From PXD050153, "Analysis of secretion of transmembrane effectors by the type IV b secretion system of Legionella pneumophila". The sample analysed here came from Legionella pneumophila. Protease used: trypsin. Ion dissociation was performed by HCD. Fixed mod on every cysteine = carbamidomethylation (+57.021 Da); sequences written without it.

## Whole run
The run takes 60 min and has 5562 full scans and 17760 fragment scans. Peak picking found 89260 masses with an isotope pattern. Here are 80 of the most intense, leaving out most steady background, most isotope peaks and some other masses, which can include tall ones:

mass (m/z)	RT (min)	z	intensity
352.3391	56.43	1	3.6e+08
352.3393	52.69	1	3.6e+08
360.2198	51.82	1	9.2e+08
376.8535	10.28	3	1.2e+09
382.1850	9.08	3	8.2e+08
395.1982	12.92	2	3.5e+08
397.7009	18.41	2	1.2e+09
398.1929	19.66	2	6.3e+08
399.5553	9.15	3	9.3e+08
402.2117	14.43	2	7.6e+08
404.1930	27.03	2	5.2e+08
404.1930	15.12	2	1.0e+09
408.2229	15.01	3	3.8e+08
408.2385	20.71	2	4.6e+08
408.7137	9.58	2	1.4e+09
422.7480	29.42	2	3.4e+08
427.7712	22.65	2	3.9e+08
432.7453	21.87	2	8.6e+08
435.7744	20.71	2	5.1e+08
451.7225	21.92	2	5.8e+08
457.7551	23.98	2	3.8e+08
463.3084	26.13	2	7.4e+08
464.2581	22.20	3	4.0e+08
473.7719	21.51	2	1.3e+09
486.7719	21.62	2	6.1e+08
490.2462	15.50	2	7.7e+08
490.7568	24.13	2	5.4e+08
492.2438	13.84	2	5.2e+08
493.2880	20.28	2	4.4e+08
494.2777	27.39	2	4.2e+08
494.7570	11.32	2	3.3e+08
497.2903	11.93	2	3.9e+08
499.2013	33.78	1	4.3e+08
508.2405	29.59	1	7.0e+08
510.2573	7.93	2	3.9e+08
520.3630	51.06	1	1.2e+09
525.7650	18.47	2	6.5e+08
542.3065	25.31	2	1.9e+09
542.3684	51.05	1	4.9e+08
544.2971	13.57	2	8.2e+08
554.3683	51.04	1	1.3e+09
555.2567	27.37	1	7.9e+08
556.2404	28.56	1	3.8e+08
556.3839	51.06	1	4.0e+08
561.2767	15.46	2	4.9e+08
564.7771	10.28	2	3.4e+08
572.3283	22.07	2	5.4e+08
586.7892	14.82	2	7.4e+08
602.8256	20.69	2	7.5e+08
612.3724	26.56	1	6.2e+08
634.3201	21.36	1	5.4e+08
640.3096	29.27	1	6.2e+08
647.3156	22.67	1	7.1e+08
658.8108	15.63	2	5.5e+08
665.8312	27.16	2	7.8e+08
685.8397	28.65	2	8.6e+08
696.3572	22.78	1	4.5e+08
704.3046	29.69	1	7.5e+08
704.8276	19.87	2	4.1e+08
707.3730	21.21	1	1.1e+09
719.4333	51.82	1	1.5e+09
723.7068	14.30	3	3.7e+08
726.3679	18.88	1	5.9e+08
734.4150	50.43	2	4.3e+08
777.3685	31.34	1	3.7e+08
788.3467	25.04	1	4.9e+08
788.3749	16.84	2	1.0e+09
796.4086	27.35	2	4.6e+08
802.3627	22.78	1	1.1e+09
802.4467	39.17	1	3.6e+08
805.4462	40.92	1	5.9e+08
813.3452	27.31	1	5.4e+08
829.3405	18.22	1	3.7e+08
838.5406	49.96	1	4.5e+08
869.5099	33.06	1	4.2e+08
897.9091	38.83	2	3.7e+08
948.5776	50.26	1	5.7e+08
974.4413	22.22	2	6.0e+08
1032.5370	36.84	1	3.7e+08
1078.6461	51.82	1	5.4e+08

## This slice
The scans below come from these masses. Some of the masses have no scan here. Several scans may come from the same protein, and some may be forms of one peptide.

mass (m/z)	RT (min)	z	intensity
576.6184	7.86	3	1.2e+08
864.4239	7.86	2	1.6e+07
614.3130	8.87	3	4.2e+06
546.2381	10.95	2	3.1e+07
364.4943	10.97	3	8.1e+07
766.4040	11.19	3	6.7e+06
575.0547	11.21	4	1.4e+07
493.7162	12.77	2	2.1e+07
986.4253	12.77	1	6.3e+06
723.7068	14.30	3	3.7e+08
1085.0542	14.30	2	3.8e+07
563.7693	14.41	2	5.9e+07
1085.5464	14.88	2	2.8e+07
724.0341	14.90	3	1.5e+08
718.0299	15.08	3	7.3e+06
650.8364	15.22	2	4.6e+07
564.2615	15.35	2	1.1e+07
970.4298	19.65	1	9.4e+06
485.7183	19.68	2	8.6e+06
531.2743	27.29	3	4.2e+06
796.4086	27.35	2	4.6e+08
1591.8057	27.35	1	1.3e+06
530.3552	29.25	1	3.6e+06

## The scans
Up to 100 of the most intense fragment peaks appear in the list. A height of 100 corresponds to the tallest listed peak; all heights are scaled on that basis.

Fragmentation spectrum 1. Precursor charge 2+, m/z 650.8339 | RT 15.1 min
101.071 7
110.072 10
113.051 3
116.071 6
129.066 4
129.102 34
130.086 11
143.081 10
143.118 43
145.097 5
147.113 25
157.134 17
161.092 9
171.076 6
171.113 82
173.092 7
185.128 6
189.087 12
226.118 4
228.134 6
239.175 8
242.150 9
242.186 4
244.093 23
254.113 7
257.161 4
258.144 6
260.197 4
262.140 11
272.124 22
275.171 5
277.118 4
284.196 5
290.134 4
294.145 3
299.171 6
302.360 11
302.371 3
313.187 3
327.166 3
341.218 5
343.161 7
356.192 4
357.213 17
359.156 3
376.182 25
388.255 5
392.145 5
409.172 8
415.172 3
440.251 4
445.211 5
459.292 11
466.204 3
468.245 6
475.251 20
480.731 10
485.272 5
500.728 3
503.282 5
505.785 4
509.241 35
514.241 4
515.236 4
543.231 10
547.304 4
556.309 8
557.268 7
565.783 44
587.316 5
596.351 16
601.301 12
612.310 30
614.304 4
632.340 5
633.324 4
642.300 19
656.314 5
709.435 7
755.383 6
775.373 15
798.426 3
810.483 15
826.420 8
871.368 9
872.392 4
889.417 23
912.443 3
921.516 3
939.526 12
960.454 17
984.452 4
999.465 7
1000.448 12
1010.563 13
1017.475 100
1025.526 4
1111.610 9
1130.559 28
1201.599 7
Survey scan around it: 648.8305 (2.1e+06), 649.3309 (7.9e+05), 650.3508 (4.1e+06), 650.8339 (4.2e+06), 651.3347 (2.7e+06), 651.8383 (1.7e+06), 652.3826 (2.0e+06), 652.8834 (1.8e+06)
Proposed peptide: VAIGANYHVNDK
Est. probability: 75%
Close rivals: VALGANYHVNDK, 20%
Leucine and isoleucine cannot be told apart here.
Ion assignments under the best match: {"y1 +K": 147.113, "y2 +D": 262.140, "y3 +N": 376.182, "y4 +V": 475.251, "y5 +H": 612.310, "y6 +Y": 775.373, "y7 +N": 889.417, "y7(2+)": 445.211, "y8 +A": 960.454, "y8(2+)": 480.731, "y9 +G": 1017.475, "y9(2+)": 509.241, "y10 +I": 1130.559, "y10(2+)": 565.783, "y11 +A": 1201.599, "y11(2+)": 601.301, "b2 +VA": 171.113, "b3 +I": 284.196, "b4 +G": 341.218, "b8": 826.420, "y1-H2O": 129.102, "y1-NH3": 130.086, "y3-NH3": 359.156, "y7-NH3": 872.392, "y9-H2O": 999.465, "y9-NH3": 1000.448, "y9-NH3(2+)": 500.728, "y10-NH3(2+)": 557.268, "a2": 143.118, "a8": 798.426, "int. GA-CO": 101.071, "int. GA": 129.066, "int. AI-CO": 157.134, "int. AI": 185.128, "int. AIG": 242.150, "int. AIGA": 313.187, "int. IGAN": 356.192, "int. NYH": 415.172, "int. HVND": 466.204, "int. NYHV": 514.241, "immonium H": 110.072}

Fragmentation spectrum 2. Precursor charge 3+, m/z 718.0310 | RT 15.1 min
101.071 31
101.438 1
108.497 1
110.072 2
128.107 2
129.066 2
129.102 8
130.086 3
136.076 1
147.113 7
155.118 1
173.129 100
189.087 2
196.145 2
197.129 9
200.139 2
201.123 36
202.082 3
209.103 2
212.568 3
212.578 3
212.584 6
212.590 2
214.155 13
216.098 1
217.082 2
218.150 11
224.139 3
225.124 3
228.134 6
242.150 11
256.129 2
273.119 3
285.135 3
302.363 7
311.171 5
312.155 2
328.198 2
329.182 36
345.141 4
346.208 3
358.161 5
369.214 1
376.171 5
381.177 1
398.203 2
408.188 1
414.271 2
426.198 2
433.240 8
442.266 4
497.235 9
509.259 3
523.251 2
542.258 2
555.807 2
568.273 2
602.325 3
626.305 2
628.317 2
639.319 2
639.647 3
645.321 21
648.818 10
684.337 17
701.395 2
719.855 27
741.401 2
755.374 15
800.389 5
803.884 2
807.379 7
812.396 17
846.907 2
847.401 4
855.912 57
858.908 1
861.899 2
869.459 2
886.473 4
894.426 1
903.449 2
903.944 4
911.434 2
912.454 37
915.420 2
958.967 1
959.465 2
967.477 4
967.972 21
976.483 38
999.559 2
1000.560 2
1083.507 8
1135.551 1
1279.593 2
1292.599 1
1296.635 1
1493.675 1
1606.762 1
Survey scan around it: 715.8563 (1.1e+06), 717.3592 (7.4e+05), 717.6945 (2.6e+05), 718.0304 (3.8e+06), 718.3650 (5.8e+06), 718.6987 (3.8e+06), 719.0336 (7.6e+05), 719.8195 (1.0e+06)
Proposed peptide: TVQLSNAAAGRPADN(-nh3)GNVSQAK
Est. probability: 35%
Close rivals: TVQLSNAAAGRPADNGN(-nh3)VSQAK, 35%
The doubt is over which residue is modified.
Ion assignments under the best match: {"y1 +K": 147.113, "y2 +A": 218.150, "y3 +Q": 346.208, "y4 +S": 433.240, "y8": 800.389, "y9 +D": 915.420, "y11 +PA": 1083.507, "y11(2+)": 542.258, "y13 +GR": 1296.635, "y13(2+)": 648.818, "y14(2+) +A": 684.337, "y15(2+) +A": 719.855, "y16(2+) +A": 755.374, "y17(2+) +N": 812.396, "y18(2+) +S": 855.912, "y19(2+) +L": 912.454, "y20(2+) +Q": 976.483, "b2 +TV": 201.123, "b3 +Q": 329.182, "b4 +L": 442.266, "b19(2+)": 903.944, "b20(2+) +Q": 967.972, "y1-H2O": 129.102, "y1-NH3": 130.086, "y2-H2O": 200.139, "y3-H2O": 328.198, "y13-NH3": 1279.593, "y17-NH3": 1606.762, "y17-NH3(2+)": 803.884, "y18-H2O(2+)": 846.907, "y18-NH3(2+)": 847.401, "y19-H2O(2+)": 903.449, "y20-H2O(2+)": 967.477, "b3-H2O": 311.171, "b3-NH3": 312.155, "b20-H2O(2+)": 958.967, "b20-NH3(2+)": 959.465, "a2": 173.129, "a4": 414.271, "int. AG": 129.066, "int. SN": 202.082, "int. QL-CO": 214.155, "int. SQ": 216.098, "int. VQ": 228.134, "int. QL": 242.150, "int. SNA": 273.119, "immonium Q": 101.071}

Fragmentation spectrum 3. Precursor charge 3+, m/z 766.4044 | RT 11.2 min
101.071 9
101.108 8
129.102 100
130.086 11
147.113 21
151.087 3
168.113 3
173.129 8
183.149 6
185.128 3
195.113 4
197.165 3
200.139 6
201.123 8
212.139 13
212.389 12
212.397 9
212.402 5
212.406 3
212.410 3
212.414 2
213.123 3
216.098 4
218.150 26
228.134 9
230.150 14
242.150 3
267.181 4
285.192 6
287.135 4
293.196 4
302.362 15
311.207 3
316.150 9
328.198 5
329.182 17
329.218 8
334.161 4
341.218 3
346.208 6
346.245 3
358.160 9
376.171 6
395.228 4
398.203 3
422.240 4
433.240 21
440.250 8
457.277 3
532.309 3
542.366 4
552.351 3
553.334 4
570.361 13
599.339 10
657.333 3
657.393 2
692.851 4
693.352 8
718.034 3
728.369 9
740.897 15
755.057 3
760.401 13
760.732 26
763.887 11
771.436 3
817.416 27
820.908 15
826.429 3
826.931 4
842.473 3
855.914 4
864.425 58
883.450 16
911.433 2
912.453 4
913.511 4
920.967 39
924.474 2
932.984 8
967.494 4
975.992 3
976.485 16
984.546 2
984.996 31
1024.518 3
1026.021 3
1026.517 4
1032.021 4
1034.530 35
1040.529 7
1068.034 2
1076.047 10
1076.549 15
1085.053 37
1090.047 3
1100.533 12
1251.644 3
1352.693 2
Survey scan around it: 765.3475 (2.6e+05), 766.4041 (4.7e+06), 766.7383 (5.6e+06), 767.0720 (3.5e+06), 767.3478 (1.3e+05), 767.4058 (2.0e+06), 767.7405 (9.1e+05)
Proposed peptide: KTVQLSNAAAGRPADNGNVSQAK
Est. probability: 99%
Ion assignments: {"y1 +K": 147.113, "y2 +A": 218.150, "y3 +Q": 346.208, "y4 +S": 433.240, "y5 +V": 532.309, "y8 +NGN": 817.416, "y11 +PAD": 1100.533, "y13(2+) +GR": 657.333, "y14(2+) +A": 692.851, "y15(2+) +A": 728.369, "y16(2+) +A": 763.887, "y17(2+) +N": 820.908, "y18(2+) +S": 864.425, "y19(2+) +L": 920.967, "y20(2+) +Q": 984.996, "y21(2+) +V": 1034.530, "y22(2+) +T": 1085.053, "b2 +KT": 230.150, "b3 +V": 329.218, "b4 +Q": 457.277, "b5 +L": 570.361, "b6 +S": 657.393, "b7 +N": 771.436, "b8 +A": 842.473, "b9 +A": 913.511, "b10 +A": 984.546, "b12(2+) +GR": 599.339, "b15(2+) +PAD": 740.897, "b17(2+) +NG": 826.429, "b18(2+) +N": 883.450, "b19(2+) +V": 932.984, "b21(2+) +SQ": 1040.529, "b22(2+) +A": 1076.047, "y1-H2O": 129.102, "y1-NH3": 130.086, "y2-H2O": 200.139, "y2-NH3": 201.123, "y3-H2O": 328.198, "y3-NH3": 329.182, "y18-NH3(2+)": 855.914, "y19-NH3(2+)": 912.453, "y20-H2O(2+)": 975.992, "y21-NH3(2+)": 1026.021, "y22-NH3(2+)": 1076.549, "b2-H2O": 212.139, "b2-NH3": 213.123, "b3-H2O": 311.207, "b4-NH3": 440.250, "b5-H2O": 552.351, "b5-NH3": 553.334, "b19-NH3(2+)": 924.474, "b20-H2O(2+)": 967.494, "b21-NH3(2+)": 1032.021, "a1": 101.108, "a5": 542.366, "p-H2O(3+)": 760.401, "p-NH3(3+)": 760.732, "int. SQ": 216.098, "int. VQ": 228.134, "int. QL": 242.150, "int. SQA": 287.135, "int. VQL": 341.218, "immonium Q": 101.071, "b17(2+) iso1": 826.931, "y21-NH3(2+) iso1": 1026.517}

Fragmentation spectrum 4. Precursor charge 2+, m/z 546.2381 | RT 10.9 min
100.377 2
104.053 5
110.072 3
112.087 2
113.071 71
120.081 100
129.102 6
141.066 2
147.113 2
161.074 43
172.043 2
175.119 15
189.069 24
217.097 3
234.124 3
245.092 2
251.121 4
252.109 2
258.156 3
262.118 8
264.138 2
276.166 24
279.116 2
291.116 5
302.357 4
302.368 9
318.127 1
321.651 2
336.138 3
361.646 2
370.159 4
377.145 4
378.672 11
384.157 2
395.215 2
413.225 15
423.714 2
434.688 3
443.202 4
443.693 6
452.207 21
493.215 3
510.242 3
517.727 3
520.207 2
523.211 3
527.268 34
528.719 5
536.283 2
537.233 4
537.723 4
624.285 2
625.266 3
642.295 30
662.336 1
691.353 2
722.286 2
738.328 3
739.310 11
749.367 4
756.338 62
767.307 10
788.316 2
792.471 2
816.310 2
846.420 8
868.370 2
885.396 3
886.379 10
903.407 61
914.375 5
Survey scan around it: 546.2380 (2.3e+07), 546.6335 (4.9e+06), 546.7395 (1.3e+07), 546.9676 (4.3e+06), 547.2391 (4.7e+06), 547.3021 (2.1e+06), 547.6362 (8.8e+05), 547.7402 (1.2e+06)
Proposed peptide: GMFNDNHTR
Est. probability: 99%
Ion assignments: {"y1 +R": 175.119, "y2 +T": 276.166, "y3 +H": 413.225, "y4 +N": 527.268, "y4(2+)": 264.138, "y5 +D": 642.295, "y5(2+)": 321.651, "y6 +N": 756.338, "y6(2+)": 378.672, "y7 +F": 903.407, "y7(2+)": 452.207, "y8(2+) +M": 517.727, "b2 +GM": 189.069, "b3 +F": 336.138, "b7": 816.310, "y2-H2O": 258.156, "y3-H2O": 395.215, "y4-NH3": 510.242, "y5-H2O": 624.285, "y5-NH3": 625.266, "y6-H2O": 738.328, "y6-NH3": 739.310, "y6-NH3(2+)": 370.159, "y7-H2O": 885.396, "y7-NH3": 886.379, "y7-H2O(2+)": 443.202, "y7-NH3(2+)": 443.693, "b3-H2O": 318.127, "a2": 161.074, "a7": 788.316, "p-H2O(2+)": 537.233, "p-NH3(2+)": 537.723, "int. FN-CO": 234.124, "int. MF-CO": 251.121, "int. NH": 252.109, "int. FN": 262.118, "int. MF": 279.116, "int. FND": 377.145, "immonium M": 104.053, "immonium H": 110.072, "immonium R-NH3": 112.087, "immonium F": 120.081}

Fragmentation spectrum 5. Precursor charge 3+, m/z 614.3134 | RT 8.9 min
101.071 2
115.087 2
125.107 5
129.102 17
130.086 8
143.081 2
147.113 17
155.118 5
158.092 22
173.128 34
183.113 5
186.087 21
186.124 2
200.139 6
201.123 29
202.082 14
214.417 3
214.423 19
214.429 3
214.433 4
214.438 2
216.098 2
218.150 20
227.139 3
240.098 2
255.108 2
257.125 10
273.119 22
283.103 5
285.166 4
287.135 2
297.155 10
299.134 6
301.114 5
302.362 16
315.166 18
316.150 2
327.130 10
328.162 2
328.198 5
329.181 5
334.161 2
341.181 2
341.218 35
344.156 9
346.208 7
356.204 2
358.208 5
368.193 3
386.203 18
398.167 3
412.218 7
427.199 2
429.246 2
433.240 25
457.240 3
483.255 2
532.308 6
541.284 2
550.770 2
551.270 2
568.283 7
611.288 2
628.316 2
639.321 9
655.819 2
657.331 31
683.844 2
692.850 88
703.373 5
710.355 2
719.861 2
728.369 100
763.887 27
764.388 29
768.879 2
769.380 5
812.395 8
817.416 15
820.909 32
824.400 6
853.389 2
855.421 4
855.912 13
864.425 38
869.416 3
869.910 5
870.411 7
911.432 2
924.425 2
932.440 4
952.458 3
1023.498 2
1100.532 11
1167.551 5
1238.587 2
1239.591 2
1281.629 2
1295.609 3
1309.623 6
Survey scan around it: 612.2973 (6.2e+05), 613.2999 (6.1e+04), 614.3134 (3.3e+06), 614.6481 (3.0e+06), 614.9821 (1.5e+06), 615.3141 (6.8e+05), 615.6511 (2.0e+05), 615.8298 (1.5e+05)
Compared with scan 3, the neutral mass is about 456.27 Da lighter. Recurring here: scan 3's y8, y11, y13(2+), y14(2+), y15(2+), y16(2+), y17(2+) and y18(2+). Moved by the same mass, divided by the ion's charge: that scan's b6 to 201.123 (b2 here), b7 to 315.166 (b3 here), b8 to 386.203 (b4 here), b9 to 457.240 (b5 here), b21(2+) to 812.395 (b17(2+) here).
Proposed peptide: LSNAAAGRPADNGNVSQAK
Est. probability: 99%
Ion assignments: {"y1 +K": 147.113, "y2 +A": 218.150, "y3 +Q": 346.208, "y4 +S": 433.240, "y5 +V": 532.308, "y7 +GN": 703.373, "y8 +N": 817.416, "y9 +D": 932.440, "y11 +PA": 1100.532, "y11(2+)": 550.770, "y13(2+) +GR": 657.331, "y14(2+) +A": 692.850, "y15(2+) +A": 728.369, "y16(2+) +A": 763.887, "y17(2+) +N": 820.909, "y18(2+) +S": 864.425, "b2 +LS": 201.123, "b3 +N": 315.166, "b4 +A": 386.203, "b5 +A": 457.240, "b14": 1309.623, "b17(2+) +VSQ": 812.395, "y1-H2O": 129.102, "y1-NH3": 130.086, "y2-H2O": 200.139, "y3-H2O": 328.198, "y3-NH3": 329.181, "y14-H2O(2+)": 683.844, "y15-NH3(2+)": 719.861, "y18-H2O(2+)": 855.421, "y18-NH3(2+)": 855.912, "b2-H2O": 183.113, "b3-H2O": 297.155, "b4-H2O": 368.193, "a2": 173.128, "a4": 358.208, "a5": 429.246, "a14": 1281.629, "int. AA-CO": 115.087, "int. AA": 143.081, "int. NA-CO": 158.092, "int. NA": 186.087, "int. SN": 202.082, "int. SQ": 216.098, "int. SNA-H2O": 255.108, "int. NAA": 257.125, "int. SNA": 273.119, "int. AGR": 285.166, "int. SQA": 287.135, "int. ADN": 301.114, "int. NAAA": 328.162, "int. SNAA": 344.156, "int. AAGR": 356.204, "int. PADN": 398.167, "immonium Q": 101.071, "y11(2+) iso1": 551.270, "y16(2+) iso1": 764.388}

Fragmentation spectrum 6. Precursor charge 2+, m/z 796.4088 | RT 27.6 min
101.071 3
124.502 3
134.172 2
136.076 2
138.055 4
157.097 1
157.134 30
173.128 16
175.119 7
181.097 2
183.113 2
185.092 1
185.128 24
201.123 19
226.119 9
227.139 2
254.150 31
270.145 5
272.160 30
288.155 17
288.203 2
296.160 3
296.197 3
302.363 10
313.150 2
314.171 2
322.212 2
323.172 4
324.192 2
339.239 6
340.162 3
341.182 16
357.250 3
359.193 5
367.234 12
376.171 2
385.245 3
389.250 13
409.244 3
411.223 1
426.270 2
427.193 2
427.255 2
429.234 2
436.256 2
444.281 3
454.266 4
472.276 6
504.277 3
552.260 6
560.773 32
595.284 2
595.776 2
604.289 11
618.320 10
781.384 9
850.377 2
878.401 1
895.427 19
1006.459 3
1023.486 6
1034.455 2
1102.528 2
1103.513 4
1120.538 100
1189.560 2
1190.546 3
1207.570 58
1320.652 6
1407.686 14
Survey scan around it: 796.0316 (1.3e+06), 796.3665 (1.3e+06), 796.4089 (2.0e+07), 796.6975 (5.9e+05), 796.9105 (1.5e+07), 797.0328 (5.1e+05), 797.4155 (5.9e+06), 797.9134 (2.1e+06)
Proposed peptide: AISISPQNYNDTLR
Est. probability: 99%
Ion assignments: {"y1 +R": 175.119, "y2 +L": 288.203, "y3 +T": 389.250, "y4 +D": 504.277, "y5 +N": 618.320, "y6 +Y": 781.384, "y7 +N": 895.427, "y8 +Q": 1023.486, "y9 +P": 1120.538, "y9(2+)": 560.773, "y10 +S": 1207.570, "y10(2+)": 604.289, "y11 +I": 1320.652, "y12 +S": 1407.686, "b2 +AI": 185.128, "b3 +S": 272.160, "b4 +I": 385.245, "b5 +S": 472.276, "y7-NH3": 878.401, "y8-NH3": 1006.459, "y9-H2O": 1102.528, "y9-NH3": 1103.513, "y9-NH3(2+)": 552.260, "y10-H2O": 1189.560, "y10-NH3": 1190.546, "y10-H2O(2+)": 595.284, "y10-NH3(2+)": 595.776, "b3-H2O": 254.150, "b4-H2O": 367.234, "b5-H2O": 454.266, "a2": 157.134, "a4": 357.250, "a5": 444.281, "int. SP-CO": 157.097, "int. IS-CO": 173.128, "int. IS-H2O": 183.113, "int. SP": 185.092, "int. IS": 201.123, "int. PQ": 226.119, "int. SIS-H2O": 270.145, "int. SIS": 288.155, "int. SPQ": 313.150, "int. PQN": 340.162, "int. SPQN": 427.193, "immonium Q": 101.071, "immonium Y": 136.076}

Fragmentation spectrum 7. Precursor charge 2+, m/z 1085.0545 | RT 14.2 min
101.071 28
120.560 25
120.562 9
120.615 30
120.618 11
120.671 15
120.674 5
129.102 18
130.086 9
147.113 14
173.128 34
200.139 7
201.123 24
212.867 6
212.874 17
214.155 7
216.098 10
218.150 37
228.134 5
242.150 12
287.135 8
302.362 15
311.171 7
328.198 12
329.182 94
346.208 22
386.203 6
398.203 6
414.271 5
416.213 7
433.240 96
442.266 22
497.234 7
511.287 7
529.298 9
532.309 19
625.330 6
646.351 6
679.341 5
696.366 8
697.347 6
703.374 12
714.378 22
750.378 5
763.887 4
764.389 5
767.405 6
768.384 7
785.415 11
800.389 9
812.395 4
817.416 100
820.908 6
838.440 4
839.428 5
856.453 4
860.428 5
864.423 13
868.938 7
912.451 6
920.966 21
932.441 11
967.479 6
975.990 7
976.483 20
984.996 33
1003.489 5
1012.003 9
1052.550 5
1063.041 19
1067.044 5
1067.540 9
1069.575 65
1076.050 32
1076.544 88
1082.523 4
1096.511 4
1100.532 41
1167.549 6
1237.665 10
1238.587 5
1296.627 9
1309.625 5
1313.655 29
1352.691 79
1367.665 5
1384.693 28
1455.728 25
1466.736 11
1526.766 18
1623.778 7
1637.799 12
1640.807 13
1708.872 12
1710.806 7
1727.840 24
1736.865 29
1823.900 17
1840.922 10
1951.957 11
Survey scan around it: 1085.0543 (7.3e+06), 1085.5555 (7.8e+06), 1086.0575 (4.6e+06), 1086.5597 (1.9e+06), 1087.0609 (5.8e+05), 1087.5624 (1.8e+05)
Against scan 3, this peptide measures about 128.10 Da lighter. The peaks in common include scan 3's y5, y8, y11, y16(2+), y17(2+), y18(2+), y19(2+) and y20(2+). Moved by the same mass: scan 3's b3 to 201.123 (b2 here), b4 to 329.182 (b3 here), b5 to 442.266 (b4 here), b6 to 529.298 (b5 here), b8 to 714.378 (b7 here).
Proposed peptide: TVQLSNAAAGRPADNGNVSQAK
Est. probability: 99%
Ion assignments: {"y1 +K": 147.113, "y2 +A": 218.150, "y3 +Q": 346.208, "y4 +S": 433.240, "y5 +V": 532.309, "y6 +N": 646.351, "y7 +G": 703.374, "y8 +N": 817.416, "y9 +D": 932.441, "y10 +A": 1003.489, "y11 +P": 1100.532, "y13 +GR": 1313.655, "y14 +A": 1384.693, "y15 +A": 1455.728, "y16 +A": 1526.766, "y16(2+)": 763.887, "y17 +N": 1640.807, "y17(2+)": 820.908, "y18 +S": 1727.840, "y18(2+)": 864.423, "y19 +L": 1840.922, "y19(2+)": 920.966, "y20(2+) +Q": 984.996, "b2 +TV": 201.123, "b3 +Q": 329.182, "b4 +L": 442.266, "b5 +S": 529.298, "b7 +NA": 714.378, "b8 +A": 785.415, "b9 +A": 856.453, "b11 +GR": 1069.575, "b13 +PA": 1237.665, "b14 +D": 1352.691, "b15 +N": 1466.736, "b17 +GN": 1637.799, "b18 +V": 1736.865, "b18(2+)": 868.938, "b19 +S": 1823.900, "b19(2+)": 912.451, "b20 +Q": 1951.957, "b20(2+)": 976.483, "b21(2+) +A": 1012.003, "y1-H2O": 129.102, "y1-NH3": 130.086, "y2-H2O": 200.139, "y3-H2O": 328.198, "y4-NH3": 416.213, "y8-NH3": 800.389, "y11-H2O": 1082.523, "y13-NH3": 1296.627, "y14-NH3": 1367.665, "y17-NH3": 1623.778, "y17-NH3(2+)": 812.395, "y18-NH3": 1710.806, "y20-H2O(2+)": 975.990, "b3-H2O": 311.171, "b5-H2O": 511.287, "b6-H2O": 625.330, "b7-H2O": 696.366, "b7-NH3": 697.347, "b8-H2O": 767.405, "b8-NH3": 768.384, "b9-H2O": 838.440, "b9-NH3": 839.428, "b11-NH3": 1052.550, "b18-NH3(2+)": 860.428, "b20-H2O(2+)": 967.479, "a2": 173.128, "a4": 414.271, "a18": 1708.872, "p-H2O(2+)": 1076.050, "p-NH3(2+)": 1076.544, "int. QL-CO": 214.155, "int. SQ": 216.098, "int. VQ": 228.134, "int. QL": 242.150, "int. SQA": 287.135, "int. LSNA": 386.203, "immonium Q": 101.071, "y16(2+) iso1": 764.389}

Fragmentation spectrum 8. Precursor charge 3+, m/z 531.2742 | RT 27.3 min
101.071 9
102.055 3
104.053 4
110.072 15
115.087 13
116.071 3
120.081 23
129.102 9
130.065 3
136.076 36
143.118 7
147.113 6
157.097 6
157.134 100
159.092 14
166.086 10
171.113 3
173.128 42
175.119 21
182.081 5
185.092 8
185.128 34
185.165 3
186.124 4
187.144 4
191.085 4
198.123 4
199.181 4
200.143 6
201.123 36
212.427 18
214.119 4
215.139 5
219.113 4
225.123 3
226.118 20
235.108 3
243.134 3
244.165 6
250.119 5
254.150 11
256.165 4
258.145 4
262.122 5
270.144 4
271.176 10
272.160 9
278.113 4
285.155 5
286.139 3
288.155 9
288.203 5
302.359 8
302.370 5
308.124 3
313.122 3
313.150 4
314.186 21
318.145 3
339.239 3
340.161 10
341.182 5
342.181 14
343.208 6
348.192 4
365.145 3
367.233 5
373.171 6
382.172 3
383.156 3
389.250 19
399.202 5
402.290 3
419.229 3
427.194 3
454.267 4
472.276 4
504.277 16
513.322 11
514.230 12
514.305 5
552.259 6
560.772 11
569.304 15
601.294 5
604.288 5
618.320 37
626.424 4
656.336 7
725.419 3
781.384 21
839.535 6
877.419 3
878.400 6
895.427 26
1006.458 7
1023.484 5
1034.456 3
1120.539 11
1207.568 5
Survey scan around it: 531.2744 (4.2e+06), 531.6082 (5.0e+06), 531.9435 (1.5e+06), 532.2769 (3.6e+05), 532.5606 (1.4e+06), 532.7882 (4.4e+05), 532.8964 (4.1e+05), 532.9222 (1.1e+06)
Same neutral mass as scan 6, at another charge and at about the same time. Shared peaks include scan 6's y5, y6, y7, y8, y9, y9(2+), y10 and y10(2+).
Proposed peptide: AISISPQNYNDTLR
Est. probability: 99%
Ion assignments: {"y1 +R": 175.119, "y2 +L": 288.203, "y3 +T": 389.250, "y4 +D": 504.277, "y5 +N": 618.320, "y6 +Y": 781.384, "y7 +N": 895.427, "y8 +Q": 1023.484, "y9 +P": 1120.539, "y9(2+)": 560.772, "y10 +S": 1207.568, "y10(2+)": 604.288, "b2 +AI": 185.128, "b3 +S": 272.160, "b5 +IS": 472.276, "y2-NH3": 271.176, "y3-H2O(2+)": 186.124, "y5-NH3": 601.294, "y7-H2O": 877.419, "y7-NH3": 878.400, "y8-NH3": 1006.458, "y9-NH3(2+)": 552.259, "b3-H2O": 254.150, "b4-H2O": 367.233, "b5-H2O": 454.267, "a2": 157.134, "a3": 244.165, "int. SP-CO": 157.097, "int. IS-CO": 173.128, "int. SP": 185.092, "int. TL-CO": 187.144, "int. PQ-CO": 198.123, "int. IS": 201.123, "int. TL": 215.139, "int. PQ": 226.118, "int. NY-CO": 250.119, "int. SIS-H2O": 270.144, "int. NY": 278.113, "int. SIS": 288.155, "int. SPQ": 313.150, "int. PQN": 340.161, "int. SPQN": 427.194, "immonium Q": 101.071, "immonium Y": 136.076}

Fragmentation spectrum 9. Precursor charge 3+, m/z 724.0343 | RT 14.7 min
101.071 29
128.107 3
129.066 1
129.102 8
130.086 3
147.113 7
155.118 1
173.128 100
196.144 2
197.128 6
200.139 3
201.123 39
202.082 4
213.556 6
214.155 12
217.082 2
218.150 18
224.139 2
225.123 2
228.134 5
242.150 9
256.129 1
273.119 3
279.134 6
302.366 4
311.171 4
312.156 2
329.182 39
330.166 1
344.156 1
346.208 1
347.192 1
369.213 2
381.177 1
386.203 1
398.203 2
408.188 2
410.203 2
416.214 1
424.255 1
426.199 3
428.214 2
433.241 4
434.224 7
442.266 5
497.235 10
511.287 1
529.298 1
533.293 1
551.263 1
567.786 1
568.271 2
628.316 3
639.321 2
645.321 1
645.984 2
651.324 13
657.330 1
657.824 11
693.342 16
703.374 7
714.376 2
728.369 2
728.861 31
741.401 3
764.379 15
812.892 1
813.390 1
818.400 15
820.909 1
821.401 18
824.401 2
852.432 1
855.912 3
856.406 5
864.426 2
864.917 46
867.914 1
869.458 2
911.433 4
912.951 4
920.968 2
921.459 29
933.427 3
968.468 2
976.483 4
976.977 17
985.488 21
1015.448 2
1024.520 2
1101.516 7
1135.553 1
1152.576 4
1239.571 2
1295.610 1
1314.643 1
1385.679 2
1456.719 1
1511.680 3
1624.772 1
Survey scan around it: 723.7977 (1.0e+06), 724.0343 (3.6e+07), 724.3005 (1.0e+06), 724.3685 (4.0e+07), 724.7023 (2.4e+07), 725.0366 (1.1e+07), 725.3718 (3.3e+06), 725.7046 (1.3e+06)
Relative to scan 7, this peptide measures about 0.99 Da heavier. Shared peaks include scan 7's b4, b5, b7, y1, y2, y3, y4 and y7. Shifted by that mass, divided by the ion's charge: that scan's b19(2+) to 912.951, b20(2+) to 976.977, y8 to 818.400, y9 to 933.427, y11 to 1101.516.
Proposed peptide: TVQLSNAAAGRPADN(deam)GNVSQAK
Est. probability: 80%
Close rivals: TVQLSNAAAGRPADNGNVSQ(deam)AK, 15%
The doubt is over which residue is modified.
Ion assignments under the best match: {"y1 +K": 147.113, "y2 +A": 218.150, "y3 +Q": 346.208, "y4 +S": 433.241, "y7 +GNV": 703.374, "y8 +N(deam)": 818.400, "y9 +D": 933.427, "y11 +PA": 1101.516, "y11(2+)": 551.263, "y13 +GR": 1314.643, "y13(2+)": 657.824, "y14 +A": 1385.679, "y14(2+)": 693.342, "y15 +A": 1456.719, "y15(2+)": 728.861, "y16(2+) +A": 764.379, "y17(2+) +N": 821.401, "y18(2+) +S": 864.917, "y19(2+) +L": 921.459, "y20(2+) +Q": 985.488, "y20(3+)": 657.330, "b2 +TV": 201.123, "b3 +Q": 329.182, "b4 +L": 442.266, "b5 +S": 529.298, "b7 +NA": 714.376, "b19(2+)": 912.951, "b20(2+) +Q": 976.977, "y1-H2O": 129.102, "y1-NH3": 130.086, "y2-H2O": 200.139, "y4-NH3": 416.214, "y17-NH3": 1624.772, "y17-NH3(2+)": 812.892, "y18-H2O(2+)": 855.912, "y18-NH3(2+)": 856.406, "y20-H2O(2+)": 976.483, "b3-H2O": 311.171, "b3-NH3": 312.156, "b4-H2O": 424.255, "b5-H2O": 511.287, "b20-NH3(2+)": 968.468, "a2": 173.128, "int. AG": 129.066, "int. SN": 202.082, "int. QL-CO": 214.155, "int. VQ": 228.134, "int. QL": 242.150, "int. SNA": 273.119, "int. SNAA": 344.156, "int. LSNA": 386.203, "immonium Q": 101.071, "y17-NH3(2+) iso1": 813.390}

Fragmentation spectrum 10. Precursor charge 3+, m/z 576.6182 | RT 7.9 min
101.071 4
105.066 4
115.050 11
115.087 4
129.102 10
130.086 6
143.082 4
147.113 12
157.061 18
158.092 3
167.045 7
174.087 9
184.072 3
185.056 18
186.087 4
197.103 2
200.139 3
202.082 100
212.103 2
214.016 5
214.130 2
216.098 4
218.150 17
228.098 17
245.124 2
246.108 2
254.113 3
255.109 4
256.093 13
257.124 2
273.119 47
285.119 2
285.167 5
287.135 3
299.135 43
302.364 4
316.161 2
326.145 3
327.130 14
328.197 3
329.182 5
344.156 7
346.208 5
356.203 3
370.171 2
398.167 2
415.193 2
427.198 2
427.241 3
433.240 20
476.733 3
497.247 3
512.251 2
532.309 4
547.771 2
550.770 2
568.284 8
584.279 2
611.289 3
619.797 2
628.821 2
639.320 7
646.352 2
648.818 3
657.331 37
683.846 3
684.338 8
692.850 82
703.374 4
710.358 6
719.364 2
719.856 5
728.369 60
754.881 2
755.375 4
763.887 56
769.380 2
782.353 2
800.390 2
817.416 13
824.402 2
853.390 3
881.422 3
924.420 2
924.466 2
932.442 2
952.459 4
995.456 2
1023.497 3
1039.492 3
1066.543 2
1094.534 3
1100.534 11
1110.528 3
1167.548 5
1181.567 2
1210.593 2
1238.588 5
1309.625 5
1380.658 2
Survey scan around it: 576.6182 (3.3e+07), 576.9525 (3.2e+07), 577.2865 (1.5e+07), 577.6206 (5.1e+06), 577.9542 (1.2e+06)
Against scan 5, the neutral mass is about 113.09 Da lighter. The peaks in common include that scan's y8, y9, y11, y11(2+), y13(2+), y14(2+), y15(2+) and y16(2+). Moved by the same mass: that scan's b3 to 202.082 (b2 here), b4 to 273.119 (b3 here), b5 to 344.156 (b4 here).
Proposed peptide: SNAAAGRPADNGNVSQAK
Est. probability: 99%
Ion assignments: {"y1 +K": 147.113, "y2 +A": 218.150, "y3 +Q": 346.208, "y4 +S": 433.240, "y5 +V": 532.309, "y6 +N": 646.352, "y7 +G": 703.374, "y8 +N": 817.416, "y9 +D": 932.442, "y11 +PA": 1100.534, "y11(2+)": 550.770, "y12(2+) +R": 628.821, "y13(2+) +G": 657.331, "y14(2+) +A": 692.850, "y15(2+) +A": 728.369, "y16(2+) +A": 763.887, "b2 +SN": 202.082, "b3 +A": 273.119, "b4 +A": 344.156, "b5 +A": 415.193, "y1-H2O": 129.102, "y1-NH3": 130.086, "y2-H2O": 200.139, "y3-H2O": 328.197, "y3-NH3": 329.182, "y8-NH3": 800.390, "y13-NH3(2+)": 648.818, "y14-H2O(2+)": 683.846, "y14-NH3(2+)": 684.338, "y15-H2O(2+)": 719.364, "y15-NH3(2+)": 719.856, "y16-H2O(2+)": 754.881, "y16-NH3(2+)": 755.375, "b2-H2O": 184.072, "b2-NH3": 185.056, "b3-H2O": 255.109, "b3-NH3": 256.093, "b4-H2O": 326.145, "b4-NH3": 327.130, "b5-NH3": 398.167, "b7-NH3": 611.289, "a2": 174.087, "a3": 245.124, "a4": 316.161, "int. AA-CO": 115.087, "int. AA": 143.082, "int. NA-CO": 158.092, "int. NA": 186.087, "int. GR": 214.130, "int. SQ": 216.098, "int. NAA": 257.124, "int. AGR": 285.167, "int. SQA": 287.135, "int. AAGR": 356.203, "immonium Q": 101.071}

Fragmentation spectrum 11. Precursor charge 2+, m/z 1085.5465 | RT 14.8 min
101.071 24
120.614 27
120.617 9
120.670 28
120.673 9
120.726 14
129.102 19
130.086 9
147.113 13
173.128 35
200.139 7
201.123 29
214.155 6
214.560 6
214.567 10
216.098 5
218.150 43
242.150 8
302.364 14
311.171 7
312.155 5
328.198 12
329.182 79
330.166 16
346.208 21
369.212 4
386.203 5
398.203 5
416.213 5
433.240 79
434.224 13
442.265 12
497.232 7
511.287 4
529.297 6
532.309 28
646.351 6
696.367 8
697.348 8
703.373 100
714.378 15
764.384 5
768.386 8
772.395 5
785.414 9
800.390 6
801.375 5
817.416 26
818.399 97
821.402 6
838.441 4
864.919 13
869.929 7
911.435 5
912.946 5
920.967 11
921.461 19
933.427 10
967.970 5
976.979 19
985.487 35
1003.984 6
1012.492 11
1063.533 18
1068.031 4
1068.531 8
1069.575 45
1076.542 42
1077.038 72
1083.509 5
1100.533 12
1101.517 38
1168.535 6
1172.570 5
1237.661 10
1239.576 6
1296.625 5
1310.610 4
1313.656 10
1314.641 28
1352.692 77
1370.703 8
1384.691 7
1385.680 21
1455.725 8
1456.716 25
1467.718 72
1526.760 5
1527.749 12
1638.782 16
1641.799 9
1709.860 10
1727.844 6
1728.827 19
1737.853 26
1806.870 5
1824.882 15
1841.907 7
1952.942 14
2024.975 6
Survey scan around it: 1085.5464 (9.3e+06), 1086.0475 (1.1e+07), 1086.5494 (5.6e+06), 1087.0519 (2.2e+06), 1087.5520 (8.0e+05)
Against scan 7, the neutral mass is about 0.98 Da heavier. Shared peaks include that scan's b14, y1, y2, y3, y4, y5, y6 and y7. Moved by the same mass, divided by the ion's charge: that scan's b15 to 1467.718, b17 to 1638.782, b18 to 1737.853, b19 to 1824.882, b19(2+) to 912.946.
Proposed peptide: TVQLSNAAAGRPADN(deam)GNVSQAK
Est. probability: 99%
Ion assignments: {"y1 +K": 147.113, "y2 +A": 218.150, "y3 +Q": 346.208, "y4 +S": 433.240, "y5 +V": 532.309, "y6 +N": 646.351, "y7 +G": 703.373, "y8 +N(deam)": 818.399, "y9 +D": 933.427, "y11 +PA": 1101.517, "y13 +GR": 1314.641, "y14 +A": 1385.680, "y15 +A": 1456.716, "y16 +A": 1527.749, "y16(2+)": 764.384, "y17 +N": 1641.799, "y17(2+)": 821.402, "y18 +S": 1728.827, "y18(2+)": 864.919, "y19 +L": 1841.907, "y19(2+)": 921.461, "y20(2+) +Q": 985.487, "b2 +TV": 201.123, "b3 +Q": 329.182, "b4 +L": 442.265, "b5 +S": 529.297, "b7 +NA": 714.378, "b8 +A": 785.414, "b11 +AGR": 1069.575, "b13 +PA": 1237.661, "b14 +D": 1352.692, "b15 +N(deam)": 1467.718, "b17 +GN": 1638.782, "b18 +V": 1737.853, "b19 +S": 1824.882, "b19(2+)": 912.946, "b20 +Q": 1952.942, "b20(2+)": 976.979, "b21(2+) +A": 1012.492, "y1-H2O": 129.102, "y1-NH3": 130.086, "y2-H2O": 200.139, "y3-H2O": 328.198, "y4-NH3": 416.213, "y8-H2O": 800.390, "y8-NH3": 801.375, "y11-H2O": 1083.509, "y13-H2O": 1296.625, "b3-H2O": 311.171, "b3-NH3": 312.155, "b5-H2O": 511.287, "b7-H2O": 696.367, "b7-NH3": 697.348, "b8-NH3": 768.386, "b9-H2O": 838.441, "b19-H2O": 1806.870, "b20-H2O(2+)": 967.970, "b21-NH3(2+)": 1003.984, "a2": 173.128, "a18": 1709.860, "p-H2O(2+)": 1076.542, "p-NH3(2+)": 1077.038, "int. QL-CO": 214.155, "int. SQ": 216.098, "int. QL": 242.150, "int. LSNA": 386.203, "immonium Q": 101.071}

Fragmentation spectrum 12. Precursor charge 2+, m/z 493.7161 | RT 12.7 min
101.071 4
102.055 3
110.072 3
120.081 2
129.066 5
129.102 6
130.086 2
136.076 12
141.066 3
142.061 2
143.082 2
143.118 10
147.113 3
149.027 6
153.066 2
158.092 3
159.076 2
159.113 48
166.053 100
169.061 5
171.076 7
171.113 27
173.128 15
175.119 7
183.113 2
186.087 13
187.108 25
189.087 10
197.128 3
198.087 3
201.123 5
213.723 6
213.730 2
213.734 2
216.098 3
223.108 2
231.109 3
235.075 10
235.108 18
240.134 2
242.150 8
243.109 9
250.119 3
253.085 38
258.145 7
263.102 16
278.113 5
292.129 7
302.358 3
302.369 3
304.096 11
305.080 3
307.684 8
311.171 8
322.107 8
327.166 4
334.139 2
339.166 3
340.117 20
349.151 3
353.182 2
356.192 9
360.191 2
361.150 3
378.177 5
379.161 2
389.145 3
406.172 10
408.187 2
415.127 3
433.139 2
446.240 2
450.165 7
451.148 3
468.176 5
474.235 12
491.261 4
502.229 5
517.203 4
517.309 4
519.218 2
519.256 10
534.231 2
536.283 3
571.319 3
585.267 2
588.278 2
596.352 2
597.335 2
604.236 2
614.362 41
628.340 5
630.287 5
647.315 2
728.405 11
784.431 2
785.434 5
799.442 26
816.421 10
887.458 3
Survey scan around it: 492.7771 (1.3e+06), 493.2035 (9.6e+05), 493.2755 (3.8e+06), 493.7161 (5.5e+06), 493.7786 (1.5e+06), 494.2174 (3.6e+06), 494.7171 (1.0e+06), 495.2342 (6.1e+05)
Proposed peptide: LGANYQSSM(ox)
Est. probability: 99%
Ion assignments: {"y1 +M(ox)": 166.053, "y2 +S": 253.085, "y3 +S": 340.117, "y4 +Q": 468.176, "b2 +LG": 171.113, "b3 +A": 242.150, "b4 +N": 356.192, "b5 +Y": 519.256, "b6 +Q": 647.315, "y1-CH4SO": 102.055, "y2-CH4SO": 189.087, "y2-H2O": 235.075, "y3-H2O": 322.107, "y4-H2O": 450.165, "y4-NH3": 451.148, "b4-NH3": 339.166, "b5-NH3": 502.229, "b6-NH3": 630.287, "a2": 143.118, "a5": 491.261, "int. GAN": 243.109, "int. ANY": 349.151, "int. YQS-H2O": 361.150, "int. YQS": 379.161, "int. NYQ": 406.172, "immonium Q": 101.071, "immonium Y": 136.076}

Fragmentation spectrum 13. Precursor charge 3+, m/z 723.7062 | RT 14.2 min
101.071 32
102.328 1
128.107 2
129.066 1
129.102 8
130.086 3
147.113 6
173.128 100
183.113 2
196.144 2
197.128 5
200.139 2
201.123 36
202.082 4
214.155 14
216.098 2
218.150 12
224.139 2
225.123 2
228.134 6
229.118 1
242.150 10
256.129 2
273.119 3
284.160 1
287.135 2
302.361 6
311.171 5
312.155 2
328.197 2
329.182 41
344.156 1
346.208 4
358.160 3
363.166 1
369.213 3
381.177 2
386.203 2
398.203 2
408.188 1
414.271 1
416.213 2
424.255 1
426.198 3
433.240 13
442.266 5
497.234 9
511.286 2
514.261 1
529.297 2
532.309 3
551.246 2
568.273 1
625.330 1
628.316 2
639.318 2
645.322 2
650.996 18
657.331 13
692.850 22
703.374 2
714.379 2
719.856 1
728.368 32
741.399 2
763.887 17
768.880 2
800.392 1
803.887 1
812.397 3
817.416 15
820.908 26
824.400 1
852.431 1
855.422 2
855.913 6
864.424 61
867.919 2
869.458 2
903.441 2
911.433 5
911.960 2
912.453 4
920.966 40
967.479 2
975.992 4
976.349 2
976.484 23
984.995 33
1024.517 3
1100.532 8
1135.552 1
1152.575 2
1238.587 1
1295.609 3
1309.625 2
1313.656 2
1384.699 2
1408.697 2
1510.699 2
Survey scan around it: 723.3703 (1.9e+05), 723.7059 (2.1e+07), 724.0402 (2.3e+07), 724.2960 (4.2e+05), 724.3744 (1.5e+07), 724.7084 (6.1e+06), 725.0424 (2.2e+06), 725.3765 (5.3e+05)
Same neutral mass as scan 7, at another charge and at about the same time. Recurring here: scan 7's y11, y13, y14, y16(2+), y17(2+), y18(2+), y19(2+) and y20(2+).
Proposed peptide: TVQLSNAAAGRPADNGNVSQAK
Est. probability: 99%
Ion assignments: {"y1 +K": 147.113, "y2 +A": 218.150, "y3 +Q": 346.208, "y4 +S": 433.240, "y5 +V": 532.309, "y7 +GN": 703.374, "y8 +N": 817.416, "y11 +PAD": 1100.532, "y13 +GR": 1313.656, "y13(2+)": 657.331, "y14 +A": 1384.699, "y14(2+)": 692.850, "y15(2+) +A": 728.368, "y16(2+) +A": 763.887, "y17(2+) +N": 820.908, "y18(2+) +S": 864.424, "y19(2+) +L": 920.966, "y20(2+) +Q": 984.995, "b2 +TV": 201.123, "b3 +Q": 329.182, "b4 +L": 442.266, "b5 +S": 529.297, "b7 +NA": 714.379, "b19(2+)": 912.453, "b20(2+) +Q": 976.484, "y1-H2O": 129.102, "y1-NH3": 130.086, "y2-H2O": 200.139, "y3-H2O": 328.197, "y4-NH3": 416.213, "y8-NH3": 800.392, "y15-NH3(2+)": 719.856, "y17-NH3(2+)": 812.397, "y18-H2O(2+)": 855.422, "y18-NH3(2+)": 855.913, "y19-H2O(2+)": 911.960, "y20-H2O(2+)": 975.992, "b2-H2O": 183.113, "b3-H2O": 311.171, "b3-NH3": 312.155, "b4-H2O": 424.255, "b5-H2O": 511.286, "b6-H2O": 625.330, "b19-H2O(2+)": 903.441, "b20-H2O(2+)": 967.479, "a2": 173.128, "a4": 414.271, "int. AG": 129.066, "int. SN": 202.082, "int. QL-CO": 214.155, "int. SQ": 216.098, "int. VQ": 228.134, "int. QL": 242.150, "int. SNA": 273.119, "int. SQA": 287.135, "int. SNAA": 344.156, "int. LSNA": 386.203, "immonium Q": 101.071}

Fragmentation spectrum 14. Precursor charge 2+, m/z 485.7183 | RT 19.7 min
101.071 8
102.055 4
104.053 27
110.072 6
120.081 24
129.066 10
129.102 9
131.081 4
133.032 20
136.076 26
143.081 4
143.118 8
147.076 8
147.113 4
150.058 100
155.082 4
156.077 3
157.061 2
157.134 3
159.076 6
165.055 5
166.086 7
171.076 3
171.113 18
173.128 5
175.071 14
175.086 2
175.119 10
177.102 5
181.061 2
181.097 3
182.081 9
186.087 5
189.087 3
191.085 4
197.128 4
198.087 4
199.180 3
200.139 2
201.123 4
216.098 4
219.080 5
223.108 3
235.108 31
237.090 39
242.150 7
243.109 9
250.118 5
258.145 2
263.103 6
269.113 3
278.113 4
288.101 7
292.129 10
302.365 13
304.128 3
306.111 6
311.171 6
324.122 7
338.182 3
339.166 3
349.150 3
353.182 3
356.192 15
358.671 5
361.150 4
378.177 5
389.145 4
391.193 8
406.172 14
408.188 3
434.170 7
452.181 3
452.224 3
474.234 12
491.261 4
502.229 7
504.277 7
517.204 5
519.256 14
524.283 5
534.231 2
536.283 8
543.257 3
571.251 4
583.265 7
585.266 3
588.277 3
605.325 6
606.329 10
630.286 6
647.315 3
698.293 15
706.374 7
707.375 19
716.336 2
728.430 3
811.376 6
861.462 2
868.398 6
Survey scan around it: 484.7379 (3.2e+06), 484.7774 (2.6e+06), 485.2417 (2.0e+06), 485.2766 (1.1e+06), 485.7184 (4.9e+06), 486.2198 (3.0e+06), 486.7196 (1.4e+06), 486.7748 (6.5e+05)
Compared with scan 12, this peptide measures about 16.00 Da lighter. Shared peaks include scan 12's b2, b3, b4, b5 and b6. Moved by the same mass: scan 12's y1 to 150.058, y2 to 237.090, y3 to 324.122, y4 to 452.181.
Proposed peptide: LGANYQSSM
Est. probability: 99%
Ion assignments: {"y1 +M": 150.058, "y2 +S": 237.090, "y3 +S": 324.122, "y4 +Q": 452.181, "b2 +LG": 171.113, "b3 +A": 242.150, "b4 +N": 356.192, "b5 +Y": 519.256, "b6 +Q": 647.315, "y2-H2O": 219.080, "y3-H2O": 306.111, "y4-H2O": 434.170, "b4-H2O": 338.182, "b4-NH3": 339.166, "b5-NH3": 502.229, "b6-NH3": 630.286, "b7-H2O": 716.336, "a2": 143.118, "a5": 491.261, "int. GAN": 243.109, "int. ANY": 349.150, "int. NYQ": 406.172, "immonium Q": 101.071, "immonium M": 104.053, "immonium Y": 136.076}

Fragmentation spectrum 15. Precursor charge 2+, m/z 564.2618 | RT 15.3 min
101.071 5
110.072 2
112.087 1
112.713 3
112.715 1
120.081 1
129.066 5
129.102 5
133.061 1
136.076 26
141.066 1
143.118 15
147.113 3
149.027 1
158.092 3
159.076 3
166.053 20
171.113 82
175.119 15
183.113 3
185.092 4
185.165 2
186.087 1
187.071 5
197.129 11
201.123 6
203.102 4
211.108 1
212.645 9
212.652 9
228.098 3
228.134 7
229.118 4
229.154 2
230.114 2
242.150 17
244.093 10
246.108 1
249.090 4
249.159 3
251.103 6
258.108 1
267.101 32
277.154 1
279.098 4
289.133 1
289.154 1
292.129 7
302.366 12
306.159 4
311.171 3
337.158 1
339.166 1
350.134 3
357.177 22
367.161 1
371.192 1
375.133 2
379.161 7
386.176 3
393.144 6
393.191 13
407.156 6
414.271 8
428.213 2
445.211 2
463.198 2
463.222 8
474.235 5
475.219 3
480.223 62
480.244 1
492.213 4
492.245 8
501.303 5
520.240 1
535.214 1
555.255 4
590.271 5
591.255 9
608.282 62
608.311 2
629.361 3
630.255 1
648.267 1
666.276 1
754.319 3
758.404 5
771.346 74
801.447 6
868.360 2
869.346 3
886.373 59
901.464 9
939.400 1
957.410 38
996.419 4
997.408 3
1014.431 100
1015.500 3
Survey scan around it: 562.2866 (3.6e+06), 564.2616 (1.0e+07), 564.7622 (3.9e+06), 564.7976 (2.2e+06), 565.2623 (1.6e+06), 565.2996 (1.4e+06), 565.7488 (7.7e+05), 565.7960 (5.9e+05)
Proposed peptide: LGAN(deam)YQSSMR
Est. probability: 99%
Ion assignments: {"y1 +R": 175.119, "y2 +M": 306.159, "y3 +S": 393.191, "y4 +S": 480.223, "y5 +Q": 608.282, "y6 +Y": 771.346, "y6(2+)": 386.176, "y7 +N(deam)": 886.373, "y8 +A": 957.410, "y9 +G": 1014.431, "b2 +LG": 171.113, "b3 +A": 242.150, "b4 +N(deam)": 357.177, "b5 +Y": 520.240, "y1-NH3": 158.092, "y2-NH3": 289.133, "y4-NH3": 463.198, "y5-H2O": 590.271, "y5-NH3": 591.255, "y6-NH3": 754.319, "y7-H2O": 868.360, "y7-NH3": 869.346, "y8-H2O": 939.400, "y9-H2O": 996.419, "y9-NH3": 997.408, "b4-H2O": 339.166, "a2": 143.118, "a5": 492.245, "p-H2O(2+)": 555.255, "int. GA": 129.066, "int. AN(deam)-CO": 159.076, "int. AN(deam)": 187.071, "int. GAN(deam)": 244.093, "int. N(deam)Y-CO": 251.103, "int. N(deam)Y": 279.098, "int. YQ": 292.129, "int. AN(deam)Y": 350.134, "int. YQS": 379.161, "int. N(deam)YQ": 407.156, "immonium Q": 101.071, "immonium R-NH3": 112.087, "immonium Y": 136.076}

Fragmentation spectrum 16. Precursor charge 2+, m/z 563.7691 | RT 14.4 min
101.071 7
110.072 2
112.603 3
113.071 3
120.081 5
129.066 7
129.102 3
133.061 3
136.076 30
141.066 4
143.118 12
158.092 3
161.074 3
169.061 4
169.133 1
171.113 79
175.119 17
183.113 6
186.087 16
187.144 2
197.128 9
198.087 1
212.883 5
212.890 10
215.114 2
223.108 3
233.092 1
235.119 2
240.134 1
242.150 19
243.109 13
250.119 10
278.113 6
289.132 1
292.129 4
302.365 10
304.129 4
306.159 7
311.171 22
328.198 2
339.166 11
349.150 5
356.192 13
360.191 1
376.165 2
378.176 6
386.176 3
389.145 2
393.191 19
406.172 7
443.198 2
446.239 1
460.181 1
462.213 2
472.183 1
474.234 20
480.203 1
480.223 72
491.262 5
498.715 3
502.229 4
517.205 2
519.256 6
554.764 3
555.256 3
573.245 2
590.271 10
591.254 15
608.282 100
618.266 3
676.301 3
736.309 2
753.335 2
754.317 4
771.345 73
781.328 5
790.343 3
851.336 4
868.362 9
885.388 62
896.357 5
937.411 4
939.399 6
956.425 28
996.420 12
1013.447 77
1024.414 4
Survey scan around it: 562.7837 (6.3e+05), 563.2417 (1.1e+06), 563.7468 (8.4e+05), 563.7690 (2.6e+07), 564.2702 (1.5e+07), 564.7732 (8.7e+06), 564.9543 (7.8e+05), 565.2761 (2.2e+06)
Against scan 15, this peptide measures about 0.99 Da lighter. The peaks in common include scan 15's b3, y1, y2, y3, y4, y5, y6 and y6(2+). Moved by the same mass: scan 15's b4 to 356.192, b5 to 519.256, y7 to 885.388, y8 to 956.425, y9 to 1013.447.
Proposed peptide: LGANYQSSMR
Est. probability: 99%
Ion assignments: {"y1 +R": 175.119, "y2 +M": 306.159, "y3 +S": 393.191, "y4 +S": 480.223, "y5 +Q": 608.282, "y6 +Y": 771.345, "y6(2+)": 386.176, "y7 +N": 885.388, "y7(2+)": 443.198, "y8 +A": 956.425, "y9 +G": 1013.447, "b2 +LG": 171.113, "b3 +A": 242.150, "b4 +N": 356.192, "b5 +Y": 519.256, "y1-NH3": 158.092, "y2-NH3": 289.132, "y3-NH3": 376.165, "y4-H2O": 462.213, "y5-H2O": 590.271, "y5-NH3": 591.254, "y6-H2O": 753.335, "y6-NH3": 754.317, "y7-NH3": 868.362, "y8-NH3": 939.399, "y9-NH3": 996.420, "y9-NH3(2+)": 498.715, "b4-NH3": 339.166, "b5-NH3": 502.229, "a2": 143.118, "a4": 328.198, "a5": 491.262, "p-H2O(2+)": 554.764, "p-NH3(2+)": 555.256, "int. GA": 129.066, "int. AN": 186.087, "int. GAN": 243.109, "int. NY-CO": 250.119, "int. NY": 278.113, "int. YQ": 292.129, "int. ANY": 349.150, "int. NYQ": 406.172, "immonium Q": 101.071, "immonium Y": 136.076}

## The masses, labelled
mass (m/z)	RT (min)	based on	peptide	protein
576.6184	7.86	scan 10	SNAAAGRPADNGNVSQAK	Transporter (A0A128XDU8)
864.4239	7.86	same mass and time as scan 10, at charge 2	SNAAAGRPADNGNVSQAK	Transporter (A0A128XDU8)
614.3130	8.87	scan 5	LSNAAAGRPADNGNVSQAK	Transporter (A0A128XDU8)
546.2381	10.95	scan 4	GMFNDNHTR	Transporter (A0A128XDU8)
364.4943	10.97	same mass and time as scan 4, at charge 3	GMFNDNHTR	Transporter (A0A128XDU8)
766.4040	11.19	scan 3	KTVQLSNAAAGRPADNGNVSQAK	Transporter (A0A128XDU8)
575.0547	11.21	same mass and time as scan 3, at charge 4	KTVQLSNAAAGRPADNGNVSQAK	Transporter (A0A128XDU8)
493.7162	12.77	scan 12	LGANYQSSM(ox)	Transporter (A0A128XDU8)
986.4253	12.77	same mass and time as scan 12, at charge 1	LGANYQSSM(ox)	Transporter (A0A128XDU8)
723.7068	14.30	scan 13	TVQLSNAAAGRPADNGNVSQAK	Transporter (A0A128XDU8)
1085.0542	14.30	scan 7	TVQLSNAAAGRPADNGNVSQAK	Transporter (A0A128XDU8)
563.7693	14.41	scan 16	LGANYQSSMR	Transporter (A0A128XDU8)
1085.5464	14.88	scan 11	TVQLSNAAAGRPADN(deam)GNVSQAK	Transporter (A0A128XDU8)
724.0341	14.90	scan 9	TVQLSNAAAGRPADN(deam)GNVSQAK (site uncertain)	Transporter (A0A128XDU8)
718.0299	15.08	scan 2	TVQLSNAAAGRPADN(-nh3)GNVSQAK (only a guess)	Transporter (A0A128XDU8), if the peptide is right
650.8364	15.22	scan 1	VAIGANYHVNDK (I or L uncertain)	Transporter (A0A128XDU8)
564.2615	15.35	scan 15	LGAN(deam)YQSSMR	Transporter (A0A128XDU8)
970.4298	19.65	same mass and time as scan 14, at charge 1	LGANYQSSM	Transporter (A0A128XDU8)
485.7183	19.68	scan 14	LGANYQSSM	Transporter (A0A128XDU8)
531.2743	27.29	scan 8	AISISPQNYNDTLR	Transporter (A0A128XDU8)
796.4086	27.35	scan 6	AISISPQNYNDTLR	Transporter (A0A128XDU8)
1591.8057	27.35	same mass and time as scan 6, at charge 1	AISISPQNYNDTLR	Transporter (A0A128XDU8)
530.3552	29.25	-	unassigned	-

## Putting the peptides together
- Scans 1, 3, 4, 5, 6, 7, 8, 9, 10, 11, 12, 13, 14, 15 and 16: 9 peptides of Transporter (JBJ86_07890, A0A128XDU8). These scans cover residues 250-268 and 342-390 of its 492 residues. Scan 2 may belong here too.